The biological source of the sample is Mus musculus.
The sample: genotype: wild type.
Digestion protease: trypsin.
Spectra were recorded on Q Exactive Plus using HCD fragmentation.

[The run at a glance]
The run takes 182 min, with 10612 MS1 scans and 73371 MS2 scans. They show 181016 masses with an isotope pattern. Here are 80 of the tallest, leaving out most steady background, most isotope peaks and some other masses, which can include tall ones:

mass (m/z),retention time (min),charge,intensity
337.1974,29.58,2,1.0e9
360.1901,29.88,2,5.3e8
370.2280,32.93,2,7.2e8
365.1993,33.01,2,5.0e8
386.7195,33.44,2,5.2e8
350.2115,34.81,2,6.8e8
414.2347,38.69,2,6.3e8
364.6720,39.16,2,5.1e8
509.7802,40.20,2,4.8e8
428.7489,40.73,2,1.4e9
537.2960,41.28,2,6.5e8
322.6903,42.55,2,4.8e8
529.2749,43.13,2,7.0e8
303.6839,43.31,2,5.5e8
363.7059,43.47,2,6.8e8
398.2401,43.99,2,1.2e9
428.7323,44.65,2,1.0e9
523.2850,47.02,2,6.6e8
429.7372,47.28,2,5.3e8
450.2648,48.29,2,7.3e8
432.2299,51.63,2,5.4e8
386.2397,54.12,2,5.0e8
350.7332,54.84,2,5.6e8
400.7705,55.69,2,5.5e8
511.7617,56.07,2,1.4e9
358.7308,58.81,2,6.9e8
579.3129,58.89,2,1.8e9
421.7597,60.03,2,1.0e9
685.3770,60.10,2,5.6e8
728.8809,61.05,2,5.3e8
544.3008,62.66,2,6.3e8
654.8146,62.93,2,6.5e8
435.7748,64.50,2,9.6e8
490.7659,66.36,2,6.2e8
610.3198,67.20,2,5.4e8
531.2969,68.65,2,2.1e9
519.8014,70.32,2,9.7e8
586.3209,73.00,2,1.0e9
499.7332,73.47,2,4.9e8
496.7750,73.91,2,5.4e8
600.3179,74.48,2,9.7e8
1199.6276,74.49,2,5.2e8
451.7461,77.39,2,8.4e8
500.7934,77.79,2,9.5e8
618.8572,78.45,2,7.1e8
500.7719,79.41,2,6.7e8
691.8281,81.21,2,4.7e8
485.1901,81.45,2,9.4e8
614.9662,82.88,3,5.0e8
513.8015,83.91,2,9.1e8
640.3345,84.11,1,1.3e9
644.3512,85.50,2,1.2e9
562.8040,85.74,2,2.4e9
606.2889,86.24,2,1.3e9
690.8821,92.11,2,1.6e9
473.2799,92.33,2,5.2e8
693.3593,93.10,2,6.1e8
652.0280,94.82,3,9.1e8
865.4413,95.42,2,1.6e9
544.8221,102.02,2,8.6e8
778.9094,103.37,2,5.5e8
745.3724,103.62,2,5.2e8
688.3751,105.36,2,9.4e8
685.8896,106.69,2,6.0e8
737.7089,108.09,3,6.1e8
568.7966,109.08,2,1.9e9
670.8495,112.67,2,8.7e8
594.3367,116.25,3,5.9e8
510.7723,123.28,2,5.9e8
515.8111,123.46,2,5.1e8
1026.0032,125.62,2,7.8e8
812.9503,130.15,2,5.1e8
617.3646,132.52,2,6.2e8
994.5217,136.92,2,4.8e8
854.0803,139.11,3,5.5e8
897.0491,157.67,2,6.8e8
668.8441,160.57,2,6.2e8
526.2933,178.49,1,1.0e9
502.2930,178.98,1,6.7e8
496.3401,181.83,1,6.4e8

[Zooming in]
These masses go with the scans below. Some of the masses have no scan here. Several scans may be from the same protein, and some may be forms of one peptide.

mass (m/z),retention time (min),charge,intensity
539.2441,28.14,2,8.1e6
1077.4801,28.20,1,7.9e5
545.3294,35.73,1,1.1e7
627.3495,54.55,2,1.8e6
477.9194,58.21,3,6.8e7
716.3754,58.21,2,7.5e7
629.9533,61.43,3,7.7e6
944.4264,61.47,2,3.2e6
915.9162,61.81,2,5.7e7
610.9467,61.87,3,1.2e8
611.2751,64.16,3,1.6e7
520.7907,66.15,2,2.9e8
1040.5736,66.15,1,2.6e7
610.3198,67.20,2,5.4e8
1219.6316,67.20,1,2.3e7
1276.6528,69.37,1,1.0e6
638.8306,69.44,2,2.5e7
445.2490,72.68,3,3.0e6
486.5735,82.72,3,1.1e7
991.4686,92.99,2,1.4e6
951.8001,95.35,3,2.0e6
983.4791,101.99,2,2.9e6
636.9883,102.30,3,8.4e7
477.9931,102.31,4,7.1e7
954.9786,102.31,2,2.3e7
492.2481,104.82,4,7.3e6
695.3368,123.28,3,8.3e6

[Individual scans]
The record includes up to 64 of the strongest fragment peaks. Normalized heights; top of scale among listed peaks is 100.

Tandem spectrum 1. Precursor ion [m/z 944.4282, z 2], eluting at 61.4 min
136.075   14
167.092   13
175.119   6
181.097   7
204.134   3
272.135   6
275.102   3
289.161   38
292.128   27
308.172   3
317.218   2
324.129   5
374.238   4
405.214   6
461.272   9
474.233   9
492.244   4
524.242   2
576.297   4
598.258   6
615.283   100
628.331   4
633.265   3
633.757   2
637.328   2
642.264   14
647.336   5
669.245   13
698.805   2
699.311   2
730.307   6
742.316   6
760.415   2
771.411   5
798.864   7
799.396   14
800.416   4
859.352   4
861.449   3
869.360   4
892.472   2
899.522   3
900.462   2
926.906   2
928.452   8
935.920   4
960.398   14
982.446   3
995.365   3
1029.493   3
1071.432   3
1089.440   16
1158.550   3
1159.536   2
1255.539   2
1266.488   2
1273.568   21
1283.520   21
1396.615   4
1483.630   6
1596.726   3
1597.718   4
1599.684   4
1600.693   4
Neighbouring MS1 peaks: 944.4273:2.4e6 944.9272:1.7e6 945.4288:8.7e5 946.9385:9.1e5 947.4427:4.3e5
Peak identities: y5 (615.283) | y2 (289.161) | b2 (292.128) | y10 (1283.520) | b10 (1273.568) | y9 (1089.440) | y10^2 (642.264) | y8 (960.398) | imm Y (136.075) | b4-H2O (474.233) | b7 (928.452) | y13^2 (798.864) | y2-NH3 (272.135) | y6 (730.307) | y5-NH3 (598.258) | y12^2 (742.316) | b3 (405.214) | y12 (1483.630) | y1 (175.119) | int. H(cam)E (324.129) | p-NH3^2 (935.920) | b4 (492.244) | b13+i (1600.693) | b13 (1599.684) | y11 (1396.615) | y13+i (1597.718) | y7 (859.352) | b2-NH3 (275.102) | y10-H2O^2 (633.265) | b8 (1029.493) | y9-H2O (1071.432) | y13 (1596.726) | b9 (1158.550) | int. IH(cam) (308.172) | y10-NH3 (1266.488) | y11^2+i (699.311) | int. SIH(cam)E (524.242) | y10-NH3^2 (633.757) | y11^2 (698.805)
Possible identities: {"YQLSIH(cam)ETEDPNDNR": "very likely"}

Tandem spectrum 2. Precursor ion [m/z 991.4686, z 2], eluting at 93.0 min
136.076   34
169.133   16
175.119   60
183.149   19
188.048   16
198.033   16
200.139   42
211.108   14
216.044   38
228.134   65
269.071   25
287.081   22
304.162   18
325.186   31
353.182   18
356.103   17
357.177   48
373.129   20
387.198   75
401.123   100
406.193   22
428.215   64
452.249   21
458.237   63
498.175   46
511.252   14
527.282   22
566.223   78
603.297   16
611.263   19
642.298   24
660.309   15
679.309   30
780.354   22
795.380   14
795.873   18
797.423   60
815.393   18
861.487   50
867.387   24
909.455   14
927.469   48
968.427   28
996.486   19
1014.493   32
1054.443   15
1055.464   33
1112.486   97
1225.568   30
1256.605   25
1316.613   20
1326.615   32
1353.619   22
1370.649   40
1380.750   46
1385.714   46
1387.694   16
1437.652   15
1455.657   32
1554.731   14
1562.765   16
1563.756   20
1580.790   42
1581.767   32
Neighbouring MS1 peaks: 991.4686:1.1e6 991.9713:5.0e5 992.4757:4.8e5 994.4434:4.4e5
Peak identities: y10 (1112.486) | y4 (566.223) | b2 (228.134) | b4 (428.215) | b9 (927.469) | b3 (357.177) | a2 (200.139) | y9 (1055.464) | y12 (1326.615) | y13 (1455.657) | y11 (1225.568) | y5 (679.309) | y8 (968.427) | y7 (867.387) | y6 (780.354) | b5 (527.282) | y3 (406.193) | b10-H2O (996.486) | y13-H2O (1437.652) | b2-NH3 (211.108) | y14 (1554.731) | b9-H2O (909.455)
Possible identities: {"NLEAVETLGSTSTIC(cam)SD(cam)K": "likely", "NLEAVETLGSTSTIC(cam)SDK(cam)": "long shot"}
Localization is not certain.

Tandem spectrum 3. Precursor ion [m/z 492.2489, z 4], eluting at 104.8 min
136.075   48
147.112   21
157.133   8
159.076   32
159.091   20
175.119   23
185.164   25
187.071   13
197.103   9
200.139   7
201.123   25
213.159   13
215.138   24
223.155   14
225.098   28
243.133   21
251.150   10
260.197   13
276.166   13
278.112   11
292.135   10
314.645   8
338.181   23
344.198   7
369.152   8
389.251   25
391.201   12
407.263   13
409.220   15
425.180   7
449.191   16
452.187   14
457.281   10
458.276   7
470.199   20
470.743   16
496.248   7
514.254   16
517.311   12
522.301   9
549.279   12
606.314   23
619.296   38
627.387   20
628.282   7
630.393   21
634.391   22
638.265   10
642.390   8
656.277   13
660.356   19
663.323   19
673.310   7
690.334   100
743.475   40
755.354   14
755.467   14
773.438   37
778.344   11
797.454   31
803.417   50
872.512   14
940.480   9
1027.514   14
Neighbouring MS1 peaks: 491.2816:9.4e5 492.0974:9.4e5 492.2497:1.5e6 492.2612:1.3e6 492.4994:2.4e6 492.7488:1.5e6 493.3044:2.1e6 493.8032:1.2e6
Peak identities: y6 (690.334) | y7 (803.417) | y5 (619.296) | y3^2 (225.098) | y11^2 (606.314) | y1 (175.119) | int. LSH (338.181) | imm W (159.091) | b4 (470.199) | y3 (449.191) | y8^2 (470.743) | y9^2 (514.254) | int. ALSH (409.220) | b4-H2O (452.187) | b6 (755.354) | y9 (1027.514) | b5 (656.277) | b5-H2O (638.265) | y8 (940.480) | b3 (369.152) | y6-NH3 (673.310) | a5 (628.282)
Possible identities: {"(cam)-SSHTWVALSHIAGLC(cam)NR": "toss-up", "SSH(cam)TWVALSHIAGLC(cam)NR": "long shot"}
Localization is not certain.

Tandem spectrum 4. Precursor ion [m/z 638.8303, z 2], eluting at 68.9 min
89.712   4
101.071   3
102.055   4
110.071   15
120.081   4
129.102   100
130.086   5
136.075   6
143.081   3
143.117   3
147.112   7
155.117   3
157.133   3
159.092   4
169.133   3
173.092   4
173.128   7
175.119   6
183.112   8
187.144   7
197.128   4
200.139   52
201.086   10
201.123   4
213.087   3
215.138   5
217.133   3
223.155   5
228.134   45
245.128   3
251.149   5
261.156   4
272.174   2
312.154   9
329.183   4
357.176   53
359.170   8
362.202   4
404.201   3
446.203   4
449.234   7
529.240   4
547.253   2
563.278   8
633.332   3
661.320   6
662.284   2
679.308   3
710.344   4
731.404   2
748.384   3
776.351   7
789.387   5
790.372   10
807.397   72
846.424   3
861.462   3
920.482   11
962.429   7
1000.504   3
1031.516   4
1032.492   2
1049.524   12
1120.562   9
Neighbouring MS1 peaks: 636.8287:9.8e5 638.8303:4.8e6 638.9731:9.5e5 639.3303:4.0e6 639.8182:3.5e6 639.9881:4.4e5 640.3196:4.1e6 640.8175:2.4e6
Peak identities: a1 (129.102) | y7 (807.397) | b3 (357.176) | a2 (200.139) | b2 (228.134) | y9 (1049.524) | y8 (920.482) | int. AE (201.086) | y7-NH3 (790.372) | y10 (1120.562) | y5 (563.278) | int. PFN (359.170) | y4 (449.234) | y1 (147.112) | y1-NH3 (130.086) | y7-H2O (789.387) | imm F (120.081) | imm E (102.055) | y6 (710.344) | y9-H2O (1031.516) | int. PFNS (446.203) | y2 (261.156) | y3 (362.202) | int. AE-CO (173.092) | a3 (329.183) | int. PF (245.128) | y7^2 (404.201) | int. PF-CO (217.133) | y9-NH3 (1032.492) | int. PFNST (547.253)
Possible identities: {"(cam)-VAEIPFNSTNK": "very likely"}

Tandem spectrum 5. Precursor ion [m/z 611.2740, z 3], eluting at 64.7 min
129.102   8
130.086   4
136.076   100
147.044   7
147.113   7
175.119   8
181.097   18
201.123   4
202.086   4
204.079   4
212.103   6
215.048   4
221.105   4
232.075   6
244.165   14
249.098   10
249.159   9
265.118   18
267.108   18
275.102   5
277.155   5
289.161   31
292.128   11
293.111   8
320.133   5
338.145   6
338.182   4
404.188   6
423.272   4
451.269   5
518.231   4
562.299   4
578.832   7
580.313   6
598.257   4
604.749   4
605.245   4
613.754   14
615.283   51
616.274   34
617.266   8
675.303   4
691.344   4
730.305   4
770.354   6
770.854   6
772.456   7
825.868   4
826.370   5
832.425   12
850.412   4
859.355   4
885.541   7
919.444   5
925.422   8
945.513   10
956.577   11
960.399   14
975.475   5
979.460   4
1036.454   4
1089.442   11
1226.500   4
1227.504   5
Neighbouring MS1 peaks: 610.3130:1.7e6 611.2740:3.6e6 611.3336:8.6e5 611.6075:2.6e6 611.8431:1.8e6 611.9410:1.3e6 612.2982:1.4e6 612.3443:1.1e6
Peak identities: no ion series assigned
Possible identities: not identified

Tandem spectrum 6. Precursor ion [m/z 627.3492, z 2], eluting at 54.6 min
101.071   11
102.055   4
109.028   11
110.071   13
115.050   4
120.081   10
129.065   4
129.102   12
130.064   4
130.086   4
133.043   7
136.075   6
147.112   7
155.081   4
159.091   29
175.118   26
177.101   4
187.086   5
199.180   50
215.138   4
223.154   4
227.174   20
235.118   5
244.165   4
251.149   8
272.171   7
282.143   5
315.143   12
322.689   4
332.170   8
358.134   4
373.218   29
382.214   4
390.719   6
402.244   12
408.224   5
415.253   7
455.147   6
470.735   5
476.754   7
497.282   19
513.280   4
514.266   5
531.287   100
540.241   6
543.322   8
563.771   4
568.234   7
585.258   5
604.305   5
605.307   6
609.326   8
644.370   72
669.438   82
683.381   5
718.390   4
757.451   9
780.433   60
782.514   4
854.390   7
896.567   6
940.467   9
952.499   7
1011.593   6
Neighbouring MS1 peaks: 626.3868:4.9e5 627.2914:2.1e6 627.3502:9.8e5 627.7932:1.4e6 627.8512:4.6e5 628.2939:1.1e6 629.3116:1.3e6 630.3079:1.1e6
Peak identities: b10-H2O^2 (531.287) | y5 (669.438) | y1 (175.118) | imm Q (101.071) | b6-NH3 (568.234) | y8 (1011.593) | b5-NH3 (455.147) | y7 (896.567) | b6 (585.258) | y6 (782.514) | b2 (115.050) | b4 (358.134)
Possible identities: {"GGQDNIPVLK(cam)R": "likely"}

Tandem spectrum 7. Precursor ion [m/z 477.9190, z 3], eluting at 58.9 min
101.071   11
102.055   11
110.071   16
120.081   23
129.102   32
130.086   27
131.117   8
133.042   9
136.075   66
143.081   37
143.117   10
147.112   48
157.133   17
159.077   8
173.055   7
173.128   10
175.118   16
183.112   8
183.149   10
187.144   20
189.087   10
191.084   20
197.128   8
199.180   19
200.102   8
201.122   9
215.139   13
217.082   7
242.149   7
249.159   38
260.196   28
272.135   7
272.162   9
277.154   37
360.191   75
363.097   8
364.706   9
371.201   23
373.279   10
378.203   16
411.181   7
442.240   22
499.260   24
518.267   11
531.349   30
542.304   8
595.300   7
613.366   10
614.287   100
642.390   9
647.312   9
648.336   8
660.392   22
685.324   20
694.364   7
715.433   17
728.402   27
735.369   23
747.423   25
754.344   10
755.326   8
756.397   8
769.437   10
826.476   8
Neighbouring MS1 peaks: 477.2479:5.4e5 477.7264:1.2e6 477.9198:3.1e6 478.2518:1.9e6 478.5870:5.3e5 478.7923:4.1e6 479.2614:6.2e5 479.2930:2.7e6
Peak identities: b6 (614.287) | y1 (147.112) | y1-H2O (129.102) | y5 (531.349) | y2 (260.196) | y1-NH3 (130.086) | y7 (747.423) | b5 (499.260) | b3 (371.201) | b4 (442.240) | y6 (660.392) | y3^2 (187.144) | b7 (685.324) | imm E (102.055) | b8-H2O (754.344) | y3 (373.279) | int. SAL (272.162) | b8-NH3 (755.326) | b2 (272.135)
Possible identities: {"RDVAGDASESALLK": "near certain"}

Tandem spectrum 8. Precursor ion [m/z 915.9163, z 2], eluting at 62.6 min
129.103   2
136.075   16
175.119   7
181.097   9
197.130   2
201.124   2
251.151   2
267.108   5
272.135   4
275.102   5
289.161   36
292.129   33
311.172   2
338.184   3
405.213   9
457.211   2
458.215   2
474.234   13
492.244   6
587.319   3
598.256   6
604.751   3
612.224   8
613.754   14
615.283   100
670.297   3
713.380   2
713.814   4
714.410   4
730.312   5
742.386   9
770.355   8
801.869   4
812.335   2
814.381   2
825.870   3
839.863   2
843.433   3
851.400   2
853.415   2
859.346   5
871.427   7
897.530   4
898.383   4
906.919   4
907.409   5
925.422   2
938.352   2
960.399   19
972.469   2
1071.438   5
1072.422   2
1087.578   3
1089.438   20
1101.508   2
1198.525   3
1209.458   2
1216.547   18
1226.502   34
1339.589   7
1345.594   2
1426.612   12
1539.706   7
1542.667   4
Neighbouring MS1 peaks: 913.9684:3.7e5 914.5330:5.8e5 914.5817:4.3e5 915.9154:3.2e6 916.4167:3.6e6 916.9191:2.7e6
Relative to scan 1, the neutral mass is about 57.02 Da lighter. Shared peaks include scan 1's b4, y1, y2, y5, y6, y7, y8 and y9. Moved by the same mass: scan 1's b7 to 871.427, b8 to 972.469, b9 to 1101.508, b10 to 1216.547, b13 to 1542.667.
Peak identities: y5 (615.283) | y2 (289.161) | y10 (1226.502) | b2 (292.129) | y9 (1089.438) | y8 (960.399) | b10 (1216.547) | imm Y (136.075) | y10^2 (613.754) | b4-H2O (474.234) | y12 (1426.612) | b3 (405.213) | b6 (742.386) | y13^2 (770.355) | y1 (175.119) | b7 (871.427) | y11 (1339.589) | y13 (1539.706) | b4 (492.244) | y5-NH3 (598.256) | y6 (730.312) | p-NH3^2 (907.409) | b2-NH3 (275.102) | int. HE (267.108) | y7 (859.346) | y9-H2O (1071.438) | y2-NH3 (272.135) | y12^2 (713.814) | b13 (1542.667) | p-H2O^2 (906.919) | y14-NH3^2 (825.870) | b5-H2O (587.319) | a7 (843.433) | b10-H2O (1198.525) | int. SIH (338.184) | y10-H2O^2 (604.751) | y11^2 (670.297) | b9 (1101.508) | b8 (972.469) | int. LS (201.124) | y9-NH3 (1072.422) | b7-H2O (853.415) | int. IH (251.151)
Possible identities: {"YQLSIHETEDPNDNR": "near certain"}

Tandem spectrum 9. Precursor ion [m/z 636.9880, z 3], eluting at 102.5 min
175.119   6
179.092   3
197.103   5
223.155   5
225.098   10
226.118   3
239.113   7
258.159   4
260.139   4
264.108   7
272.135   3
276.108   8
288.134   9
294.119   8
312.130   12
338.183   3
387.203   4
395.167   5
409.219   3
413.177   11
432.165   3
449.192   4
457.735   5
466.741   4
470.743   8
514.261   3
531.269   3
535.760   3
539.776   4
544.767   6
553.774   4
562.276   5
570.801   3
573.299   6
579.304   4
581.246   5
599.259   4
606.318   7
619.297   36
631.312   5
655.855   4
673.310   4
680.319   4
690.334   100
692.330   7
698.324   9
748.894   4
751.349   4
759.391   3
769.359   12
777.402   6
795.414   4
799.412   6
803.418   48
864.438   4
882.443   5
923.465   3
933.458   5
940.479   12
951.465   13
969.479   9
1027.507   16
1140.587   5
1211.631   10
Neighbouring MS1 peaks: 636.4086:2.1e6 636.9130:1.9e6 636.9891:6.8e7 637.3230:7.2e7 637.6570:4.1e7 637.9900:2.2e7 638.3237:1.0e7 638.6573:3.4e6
Peak identities: y6 (690.334) | y7 (803.418) | y5 (619.297) | y9 (1027.507) | b9-H2O (951.465) | b3 (312.130) | y8 (940.479) | b7 (769.359) | b4 (413.177) | y3^2 (225.098) | y11 (1211.631) | b6 (698.324) | b9 (969.479) | int. TW (288.134) | b3-H2O (294.119) | y8^2 (470.743) | int. HT (239.113) | y11^2 (606.318) | b10-H2O^2 (544.767) | y14^2 (799.412) | y1 (175.119) | b8 (882.443) | p-NH3^3 (631.312) | y10 (1140.587) | b5-H2O (581.246) | y4 (562.276) | b4-H2O (395.167) | b7-H2O (751.349) | int. TWV (387.203) | y3 (449.192) | b5 (599.259) | y13^2 (748.894) | b10^2 (553.774) | y12^2 (655.855) | y6-NH3 (673.310) | int. TW-CO (260.139) | b6-H2O (680.319) | b8-H2O (864.438) | y3-NH3 (432.165) | int. LSH (338.183) | y9^2 (514.261) | int. ALSH (409.219) | y2-NH3 (272.135) | y10^2 (570.801)
Possible identities: {"SSHTWVALSHIAGLC(cam)NR": "near certain"}

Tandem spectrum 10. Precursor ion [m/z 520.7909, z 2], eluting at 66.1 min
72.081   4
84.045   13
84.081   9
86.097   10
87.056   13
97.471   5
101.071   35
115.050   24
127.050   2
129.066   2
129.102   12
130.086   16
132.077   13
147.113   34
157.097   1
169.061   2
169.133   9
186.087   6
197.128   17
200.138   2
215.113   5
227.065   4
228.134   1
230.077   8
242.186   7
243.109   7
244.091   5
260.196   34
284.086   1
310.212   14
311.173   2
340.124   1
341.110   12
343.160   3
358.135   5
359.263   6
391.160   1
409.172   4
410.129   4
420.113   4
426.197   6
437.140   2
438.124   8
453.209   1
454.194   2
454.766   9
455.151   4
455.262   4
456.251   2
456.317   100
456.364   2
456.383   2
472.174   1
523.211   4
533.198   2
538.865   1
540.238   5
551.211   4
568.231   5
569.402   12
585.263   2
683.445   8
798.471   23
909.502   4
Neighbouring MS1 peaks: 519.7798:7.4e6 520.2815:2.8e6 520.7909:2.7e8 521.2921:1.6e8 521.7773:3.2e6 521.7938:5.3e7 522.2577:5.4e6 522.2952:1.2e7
Peak identities: y4 (456.317) | imm Q (101.071) | y1 (147.113) | y2 (260.196) | b2 (115.050) | y7 (798.471) | int. PV (197.128) | y1-NH3 (130.086) | int. IPV (310.212) | a2 (87.056) | imm Q-NH3 (84.045) | y1-H2O (129.102) | b4-NH3 (341.110) | y5 (569.402) | imm L/I (86.097) | imm K-NH3 (84.081) | y8-H2O^2 (454.766) | int. PV-CO (169.133) | int. DN (230.077) | y6 (683.445) | b3 (243.109) | y2-H2O (242.186) | int. GQ (186.087) | y3 (359.263) | int. QD (244.091) | b4 (358.135) | b6-NH3 (568.231) | a3 (215.113) | b5-NH3 (455.151) | imm V (72.081) | y8-NH3 (909.502) | int. DNI (343.160) | int. NI-CO (200.138) | b6 (585.263) | b4-H2O (340.124) | b5 (472.174) | int. NI (228.134)
Possible identities: {"GGQDNIPVLK": "near certain"}

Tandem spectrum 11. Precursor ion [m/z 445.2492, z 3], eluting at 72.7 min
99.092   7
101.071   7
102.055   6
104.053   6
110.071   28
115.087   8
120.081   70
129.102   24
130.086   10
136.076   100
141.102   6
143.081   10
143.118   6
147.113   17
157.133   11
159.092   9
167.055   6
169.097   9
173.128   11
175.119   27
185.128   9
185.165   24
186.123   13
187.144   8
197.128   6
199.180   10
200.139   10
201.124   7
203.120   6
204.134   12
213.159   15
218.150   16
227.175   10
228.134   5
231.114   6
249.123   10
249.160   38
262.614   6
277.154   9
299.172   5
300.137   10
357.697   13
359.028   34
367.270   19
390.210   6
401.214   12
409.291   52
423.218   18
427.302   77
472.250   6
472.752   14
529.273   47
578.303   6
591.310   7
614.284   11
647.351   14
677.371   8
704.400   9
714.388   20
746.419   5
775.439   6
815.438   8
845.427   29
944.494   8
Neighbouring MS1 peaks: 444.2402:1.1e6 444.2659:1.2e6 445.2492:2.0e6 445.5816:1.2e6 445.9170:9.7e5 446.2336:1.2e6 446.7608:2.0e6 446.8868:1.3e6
Peak identities: imm Y (136.076) | y5 (529.273) | a2 (249.160) | y7 (845.427) | y1 (175.119) | y6 (714.388) | y7^2 (423.218) | y8^2 (472.752) | y6^2 (357.697) | y3 (401.214) | b2 (277.154) | y8 (944.494) | imm E (102.055) | imm M (104.053) | y4 (472.250)
Possible identities: {"YLLVMK(cam)GAPER": "very likely"}

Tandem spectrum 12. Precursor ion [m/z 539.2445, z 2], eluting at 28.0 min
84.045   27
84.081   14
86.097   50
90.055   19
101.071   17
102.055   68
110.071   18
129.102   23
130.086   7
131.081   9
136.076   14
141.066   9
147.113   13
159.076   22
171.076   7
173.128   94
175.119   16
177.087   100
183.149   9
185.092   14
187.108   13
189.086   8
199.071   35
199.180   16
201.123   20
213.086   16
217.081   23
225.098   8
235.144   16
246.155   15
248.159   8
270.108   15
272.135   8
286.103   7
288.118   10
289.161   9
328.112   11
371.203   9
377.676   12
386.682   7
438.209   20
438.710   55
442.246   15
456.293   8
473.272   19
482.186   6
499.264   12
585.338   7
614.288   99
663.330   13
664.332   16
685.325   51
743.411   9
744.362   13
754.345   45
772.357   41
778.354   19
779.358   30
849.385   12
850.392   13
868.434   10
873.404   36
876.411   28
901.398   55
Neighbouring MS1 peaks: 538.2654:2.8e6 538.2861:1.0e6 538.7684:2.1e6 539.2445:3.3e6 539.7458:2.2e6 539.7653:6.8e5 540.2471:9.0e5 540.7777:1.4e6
Relative to scan 7, the neutral mass is about 354.26 Da lighter. Shared peaks include that scan's b2, b3, b5, b6 and b7. Moved by the same mass: scan 7's y5 to 177.087 (y2 here).
Peak identities: y2 (177.087) | b6 (614.288) | imm E (102.055) | b9 (901.398) | b7 (685.325) | b8-H2O (754.345) | b8 (772.357) | a9 (873.404) | imm E-H2O (84.045) | y2-H2O (159.076) | y1 (90.055) | a8 (744.362) | b8-H2O^2 (377.676) | b5 (499.264) | y3-H2O (288.118) | b3 (371.203) | b2 (272.135) | b8^2 (386.682)
Possible identities: {"RDVAGDASESA": "near certain"}

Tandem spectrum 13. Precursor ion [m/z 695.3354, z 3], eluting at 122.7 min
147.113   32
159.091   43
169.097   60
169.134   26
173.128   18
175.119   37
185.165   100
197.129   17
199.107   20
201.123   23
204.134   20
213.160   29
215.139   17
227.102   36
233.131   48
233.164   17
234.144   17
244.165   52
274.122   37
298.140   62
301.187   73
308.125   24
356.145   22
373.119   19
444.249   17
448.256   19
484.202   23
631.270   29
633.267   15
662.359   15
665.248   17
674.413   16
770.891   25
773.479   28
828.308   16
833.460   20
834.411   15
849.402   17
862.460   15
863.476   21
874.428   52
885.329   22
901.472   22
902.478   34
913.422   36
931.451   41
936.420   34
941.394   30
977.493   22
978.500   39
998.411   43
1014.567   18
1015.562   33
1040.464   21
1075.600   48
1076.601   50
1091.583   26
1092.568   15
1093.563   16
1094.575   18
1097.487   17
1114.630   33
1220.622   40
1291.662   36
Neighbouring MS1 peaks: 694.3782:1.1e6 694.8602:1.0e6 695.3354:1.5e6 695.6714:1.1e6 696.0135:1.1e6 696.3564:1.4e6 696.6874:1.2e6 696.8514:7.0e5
Peak identities: a2 (185.165) | y2 (301.187) | y7 (931.451) | y14^2 (936.420) | b2 (213.160) | b8 (1040.464) | y1 (204.134) | y3 (448.256)
Possible identities: {"VLGFC(cam)HYYLPEEQFPK(cam)": "long shot"}

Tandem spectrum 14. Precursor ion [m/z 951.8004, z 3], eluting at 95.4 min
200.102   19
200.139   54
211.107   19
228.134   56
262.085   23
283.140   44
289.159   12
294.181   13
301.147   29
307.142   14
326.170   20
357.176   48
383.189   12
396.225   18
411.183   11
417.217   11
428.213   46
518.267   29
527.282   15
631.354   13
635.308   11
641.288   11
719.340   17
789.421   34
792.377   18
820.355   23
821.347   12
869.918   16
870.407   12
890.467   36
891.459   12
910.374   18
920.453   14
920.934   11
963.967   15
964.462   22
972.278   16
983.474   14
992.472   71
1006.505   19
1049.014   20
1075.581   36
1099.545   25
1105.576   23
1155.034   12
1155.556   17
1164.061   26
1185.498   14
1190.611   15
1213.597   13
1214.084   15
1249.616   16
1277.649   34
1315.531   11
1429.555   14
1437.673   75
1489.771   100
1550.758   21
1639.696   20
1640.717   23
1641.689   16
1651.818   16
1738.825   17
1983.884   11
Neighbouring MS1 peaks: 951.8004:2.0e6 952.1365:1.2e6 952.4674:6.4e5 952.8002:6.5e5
Peak identities: y12 (1437.673) | y18^2 (992.472) | b2 (228.134) | a2 (200.139) | b3 (357.176) | b4 (428.213) | y8 (890.467) | y9 (1075.581) | y7 (789.421) | y11 (1277.649) | y4 (518.267) | y21^2 (1164.061) | y20^2 (1099.545) | y17^2+i (964.462) | y13 (1550.758) | y19^2 (1049.014) | b2-NH3 (211.107) | y12^2 (719.340) | y15 (1738.825) | y21-NH3^2 (1155.556) | y14 (1651.818) | y15^2 (869.918) | b5 (527.282) | y17^2 (963.967) | y10 (1190.611) | y16^2 (920.453) | y18-H2O^2 (983.474) | y5 (631.354) | y22^2 (1213.597) | y2 (289.159) | y3 (417.217) | b4-NH3 (411.183)
Possible identities: {"NLEAVETLGSTSTIC(cam)SDK(cam)TGTLTQNR": "very likely"}

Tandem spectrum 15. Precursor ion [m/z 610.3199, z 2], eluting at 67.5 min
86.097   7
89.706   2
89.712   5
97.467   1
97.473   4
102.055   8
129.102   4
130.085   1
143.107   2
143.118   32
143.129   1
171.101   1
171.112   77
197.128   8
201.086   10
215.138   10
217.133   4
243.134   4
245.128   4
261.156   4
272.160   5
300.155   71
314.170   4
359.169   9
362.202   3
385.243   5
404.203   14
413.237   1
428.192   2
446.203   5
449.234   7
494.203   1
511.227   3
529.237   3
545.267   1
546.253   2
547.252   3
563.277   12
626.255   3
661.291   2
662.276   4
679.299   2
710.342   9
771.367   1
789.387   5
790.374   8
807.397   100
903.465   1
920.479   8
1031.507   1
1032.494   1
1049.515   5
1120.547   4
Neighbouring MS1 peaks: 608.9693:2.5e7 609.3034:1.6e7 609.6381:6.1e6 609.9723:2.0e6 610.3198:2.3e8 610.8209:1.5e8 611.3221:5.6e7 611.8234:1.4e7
Compared with scan 4, the neutral mass is about 57.02 Da lighter. The peaks in common include scan 4's y3, y4, y5, y6, y7, y7^2, y8 and y9. Shifted by that mass: that scan's b2 to 171.112, b3 to 300.155.
Peak identities: y7 (807.397) | b2 (171.112) | b3 (300.155) | a2 (143.118) | y7^2 (404.203) | y5 (563.277) | int. EI-CO (215.138) | int. AE (201.086) | y6 (710.342) | int. PFN (359.169) | y8 (920.479) | y7-NH3 (790.374) | imm E (102.055) | imm L/I (86.097) | y4 (449.234) | a3 (272.160) | y7-H2O (789.387) | a4 (385.243) | y9 (1049.515) | int. PFNS (446.203) | int. PF-CO (217.133) | y2 (261.156) | int. PF (245.128) | int. AEI (314.170) | y1-H2O (129.102) | int. EI (243.134) | y3 (362.202) | int. PFNST (547.252) | int. PFNSTN (661.291) | y5-NH3 (546.253) | y9-H2O (1031.507) | y1-NH3 (130.085) | y9-NH3 (1032.494) | y5-H2O (545.267) | b4 (413.237)
Possible identities: {"VAEIPFNSTNK": "near certain"}

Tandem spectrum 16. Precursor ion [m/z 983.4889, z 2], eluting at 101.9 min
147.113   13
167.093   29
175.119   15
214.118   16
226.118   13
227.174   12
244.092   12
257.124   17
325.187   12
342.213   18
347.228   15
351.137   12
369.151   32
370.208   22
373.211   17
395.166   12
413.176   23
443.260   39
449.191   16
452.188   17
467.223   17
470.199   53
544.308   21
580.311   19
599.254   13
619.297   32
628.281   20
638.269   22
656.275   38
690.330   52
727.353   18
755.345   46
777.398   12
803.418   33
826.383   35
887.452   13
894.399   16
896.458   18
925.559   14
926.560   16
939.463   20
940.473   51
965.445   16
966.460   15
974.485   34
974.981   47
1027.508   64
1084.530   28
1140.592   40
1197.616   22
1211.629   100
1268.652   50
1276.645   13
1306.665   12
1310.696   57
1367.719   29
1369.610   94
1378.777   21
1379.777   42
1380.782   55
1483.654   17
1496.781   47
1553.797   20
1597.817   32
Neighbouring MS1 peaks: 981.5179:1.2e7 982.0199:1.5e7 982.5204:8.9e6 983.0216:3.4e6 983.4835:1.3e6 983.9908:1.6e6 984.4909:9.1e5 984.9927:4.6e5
Against scan 9, the neutral mass is about 57.02 Da heavier. The peaks in common include that scan's y3, y5, y6, y7, y8, y9, y10 and y11. Moved by the same mass: scan 9's b3 to 369.151, b4 to 470.199, b5 to 656.275, b6 to 755.345, b7 to 826.383.
Peak identities: y11 (1211.629) | y9 (1027.508) | y12 (1310.696) | b4 (470.199) | y6 (690.330) | y8 (940.473) | p-NH3^2 (974.981) | y13 (1496.781) | b6 (755.345) | y10 (1140.592) | b5 (656.275) | b7 (826.383) | p-H2O^2 (974.485) | y7 (803.418) | b3 (369.151) | y14 (1597.817) | y5 (619.297) | b5-H2O (638.269) | b8 (939.463) | a5 (628.281) | y15^2 (896.458) | a6 (727.353) | b4-H2O (452.188) | y3 (449.191) | y1 (175.119) | y15-H2O^2 (887.452) | b11 (1276.645) | b3-H2O (351.137)
Possible identities: {"SSH(cam)TWVALSHIAGLC(cam)NR": "likely", "(cam)-SSHTWVALSHIAGLC(cam)NR": "long shot"}
Localization is not certain.

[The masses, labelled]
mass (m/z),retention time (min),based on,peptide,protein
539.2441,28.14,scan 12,RDVAGDASESA,Atp1a3
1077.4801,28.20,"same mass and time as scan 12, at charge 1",RDVAGDASESA,Atp1a3
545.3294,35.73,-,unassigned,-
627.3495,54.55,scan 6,GGQDNIPVLK(cam)R (uncertain),"Atp1a3, if the peptide is right"
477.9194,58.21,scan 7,RDVAGDASESALLK,Atp1a3
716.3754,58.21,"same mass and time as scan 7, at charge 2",RDVAGDASESALLK,Atp1a3
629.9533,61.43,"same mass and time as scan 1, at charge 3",YQLSIH(cam)ETEDPNDNR,Atp1a3
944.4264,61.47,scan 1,YQLSIH(cam)ETEDPNDNR,Atp1a3
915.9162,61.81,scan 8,YQLSIHETEDPNDNR,Atp1a3
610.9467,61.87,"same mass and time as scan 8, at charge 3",YQLSIHETEDPNDNR,Atp1a3
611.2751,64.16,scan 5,unassigned,-
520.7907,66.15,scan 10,GGQDNIPVLK,Atp1a3
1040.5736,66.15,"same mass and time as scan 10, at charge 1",GGQDNIPVLK,Atp1a3
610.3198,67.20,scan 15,VAEIPFNSTNK,Atp1a3 (or a close relative)
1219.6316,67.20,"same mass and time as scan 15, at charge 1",VAEIPFNSTNK,Atp1a3 (or a close relative)
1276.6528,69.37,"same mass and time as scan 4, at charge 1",(cam)-VAEIPFNSTNK,Atp1a3 (or a close relative)
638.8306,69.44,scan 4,(cam)-VAEIPFNSTNK,Atp1a3 (or a close relative)
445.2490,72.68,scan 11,YLLVMK(cam)GAPER,Atp1a3
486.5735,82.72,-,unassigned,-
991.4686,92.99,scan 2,NLEAVETLGSTSTIC(cam)SD(cam)K (uncertain),"Atp1a3 (or a close relative), if the peptide is right"
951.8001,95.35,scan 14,NLEAVETLGSTSTIC(cam)SDK(cam)TGTLTQNR,Atp1a3 (or a close relative)
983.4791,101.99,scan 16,SSH(cam)TWVALSHIAGLC(cam)NR (uncertain),"Atp1a3, if the peptide is right"
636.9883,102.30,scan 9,SSHTWVALSHIAGLC(cam)NR,Atp1a3
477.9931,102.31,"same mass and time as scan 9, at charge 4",SSHTWVALSHIAGLC(cam)NR,Atp1a3
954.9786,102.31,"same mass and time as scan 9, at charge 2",SSHTWVALSHIAGLC(cam)NR,Atp1a3
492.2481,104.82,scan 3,(cam)-SSHTWVALSHIAGLC(cam)NR (only a guess),"Atp1a3, if the peptide is right"
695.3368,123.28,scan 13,VLGFC(cam)HYYLPEEQFPK(cam) (only a guess),"Atp1a3, if the peptide is right"

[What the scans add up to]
- Scans 1, 4, 7, 8, 9, 10, 11, 12, 14 and 15: 8 peptides of Sodium/potassium-transporting ATPase subunit alpha-3 (Atp1a3, Q6PIC6). These scans cover residues 350-375, 404-420, 425-448 and 467-503 of its 1013 residues. 2 of the peptides could also come from a close relative. Scans 2, 3, 6, 13 and 16 may belong here too.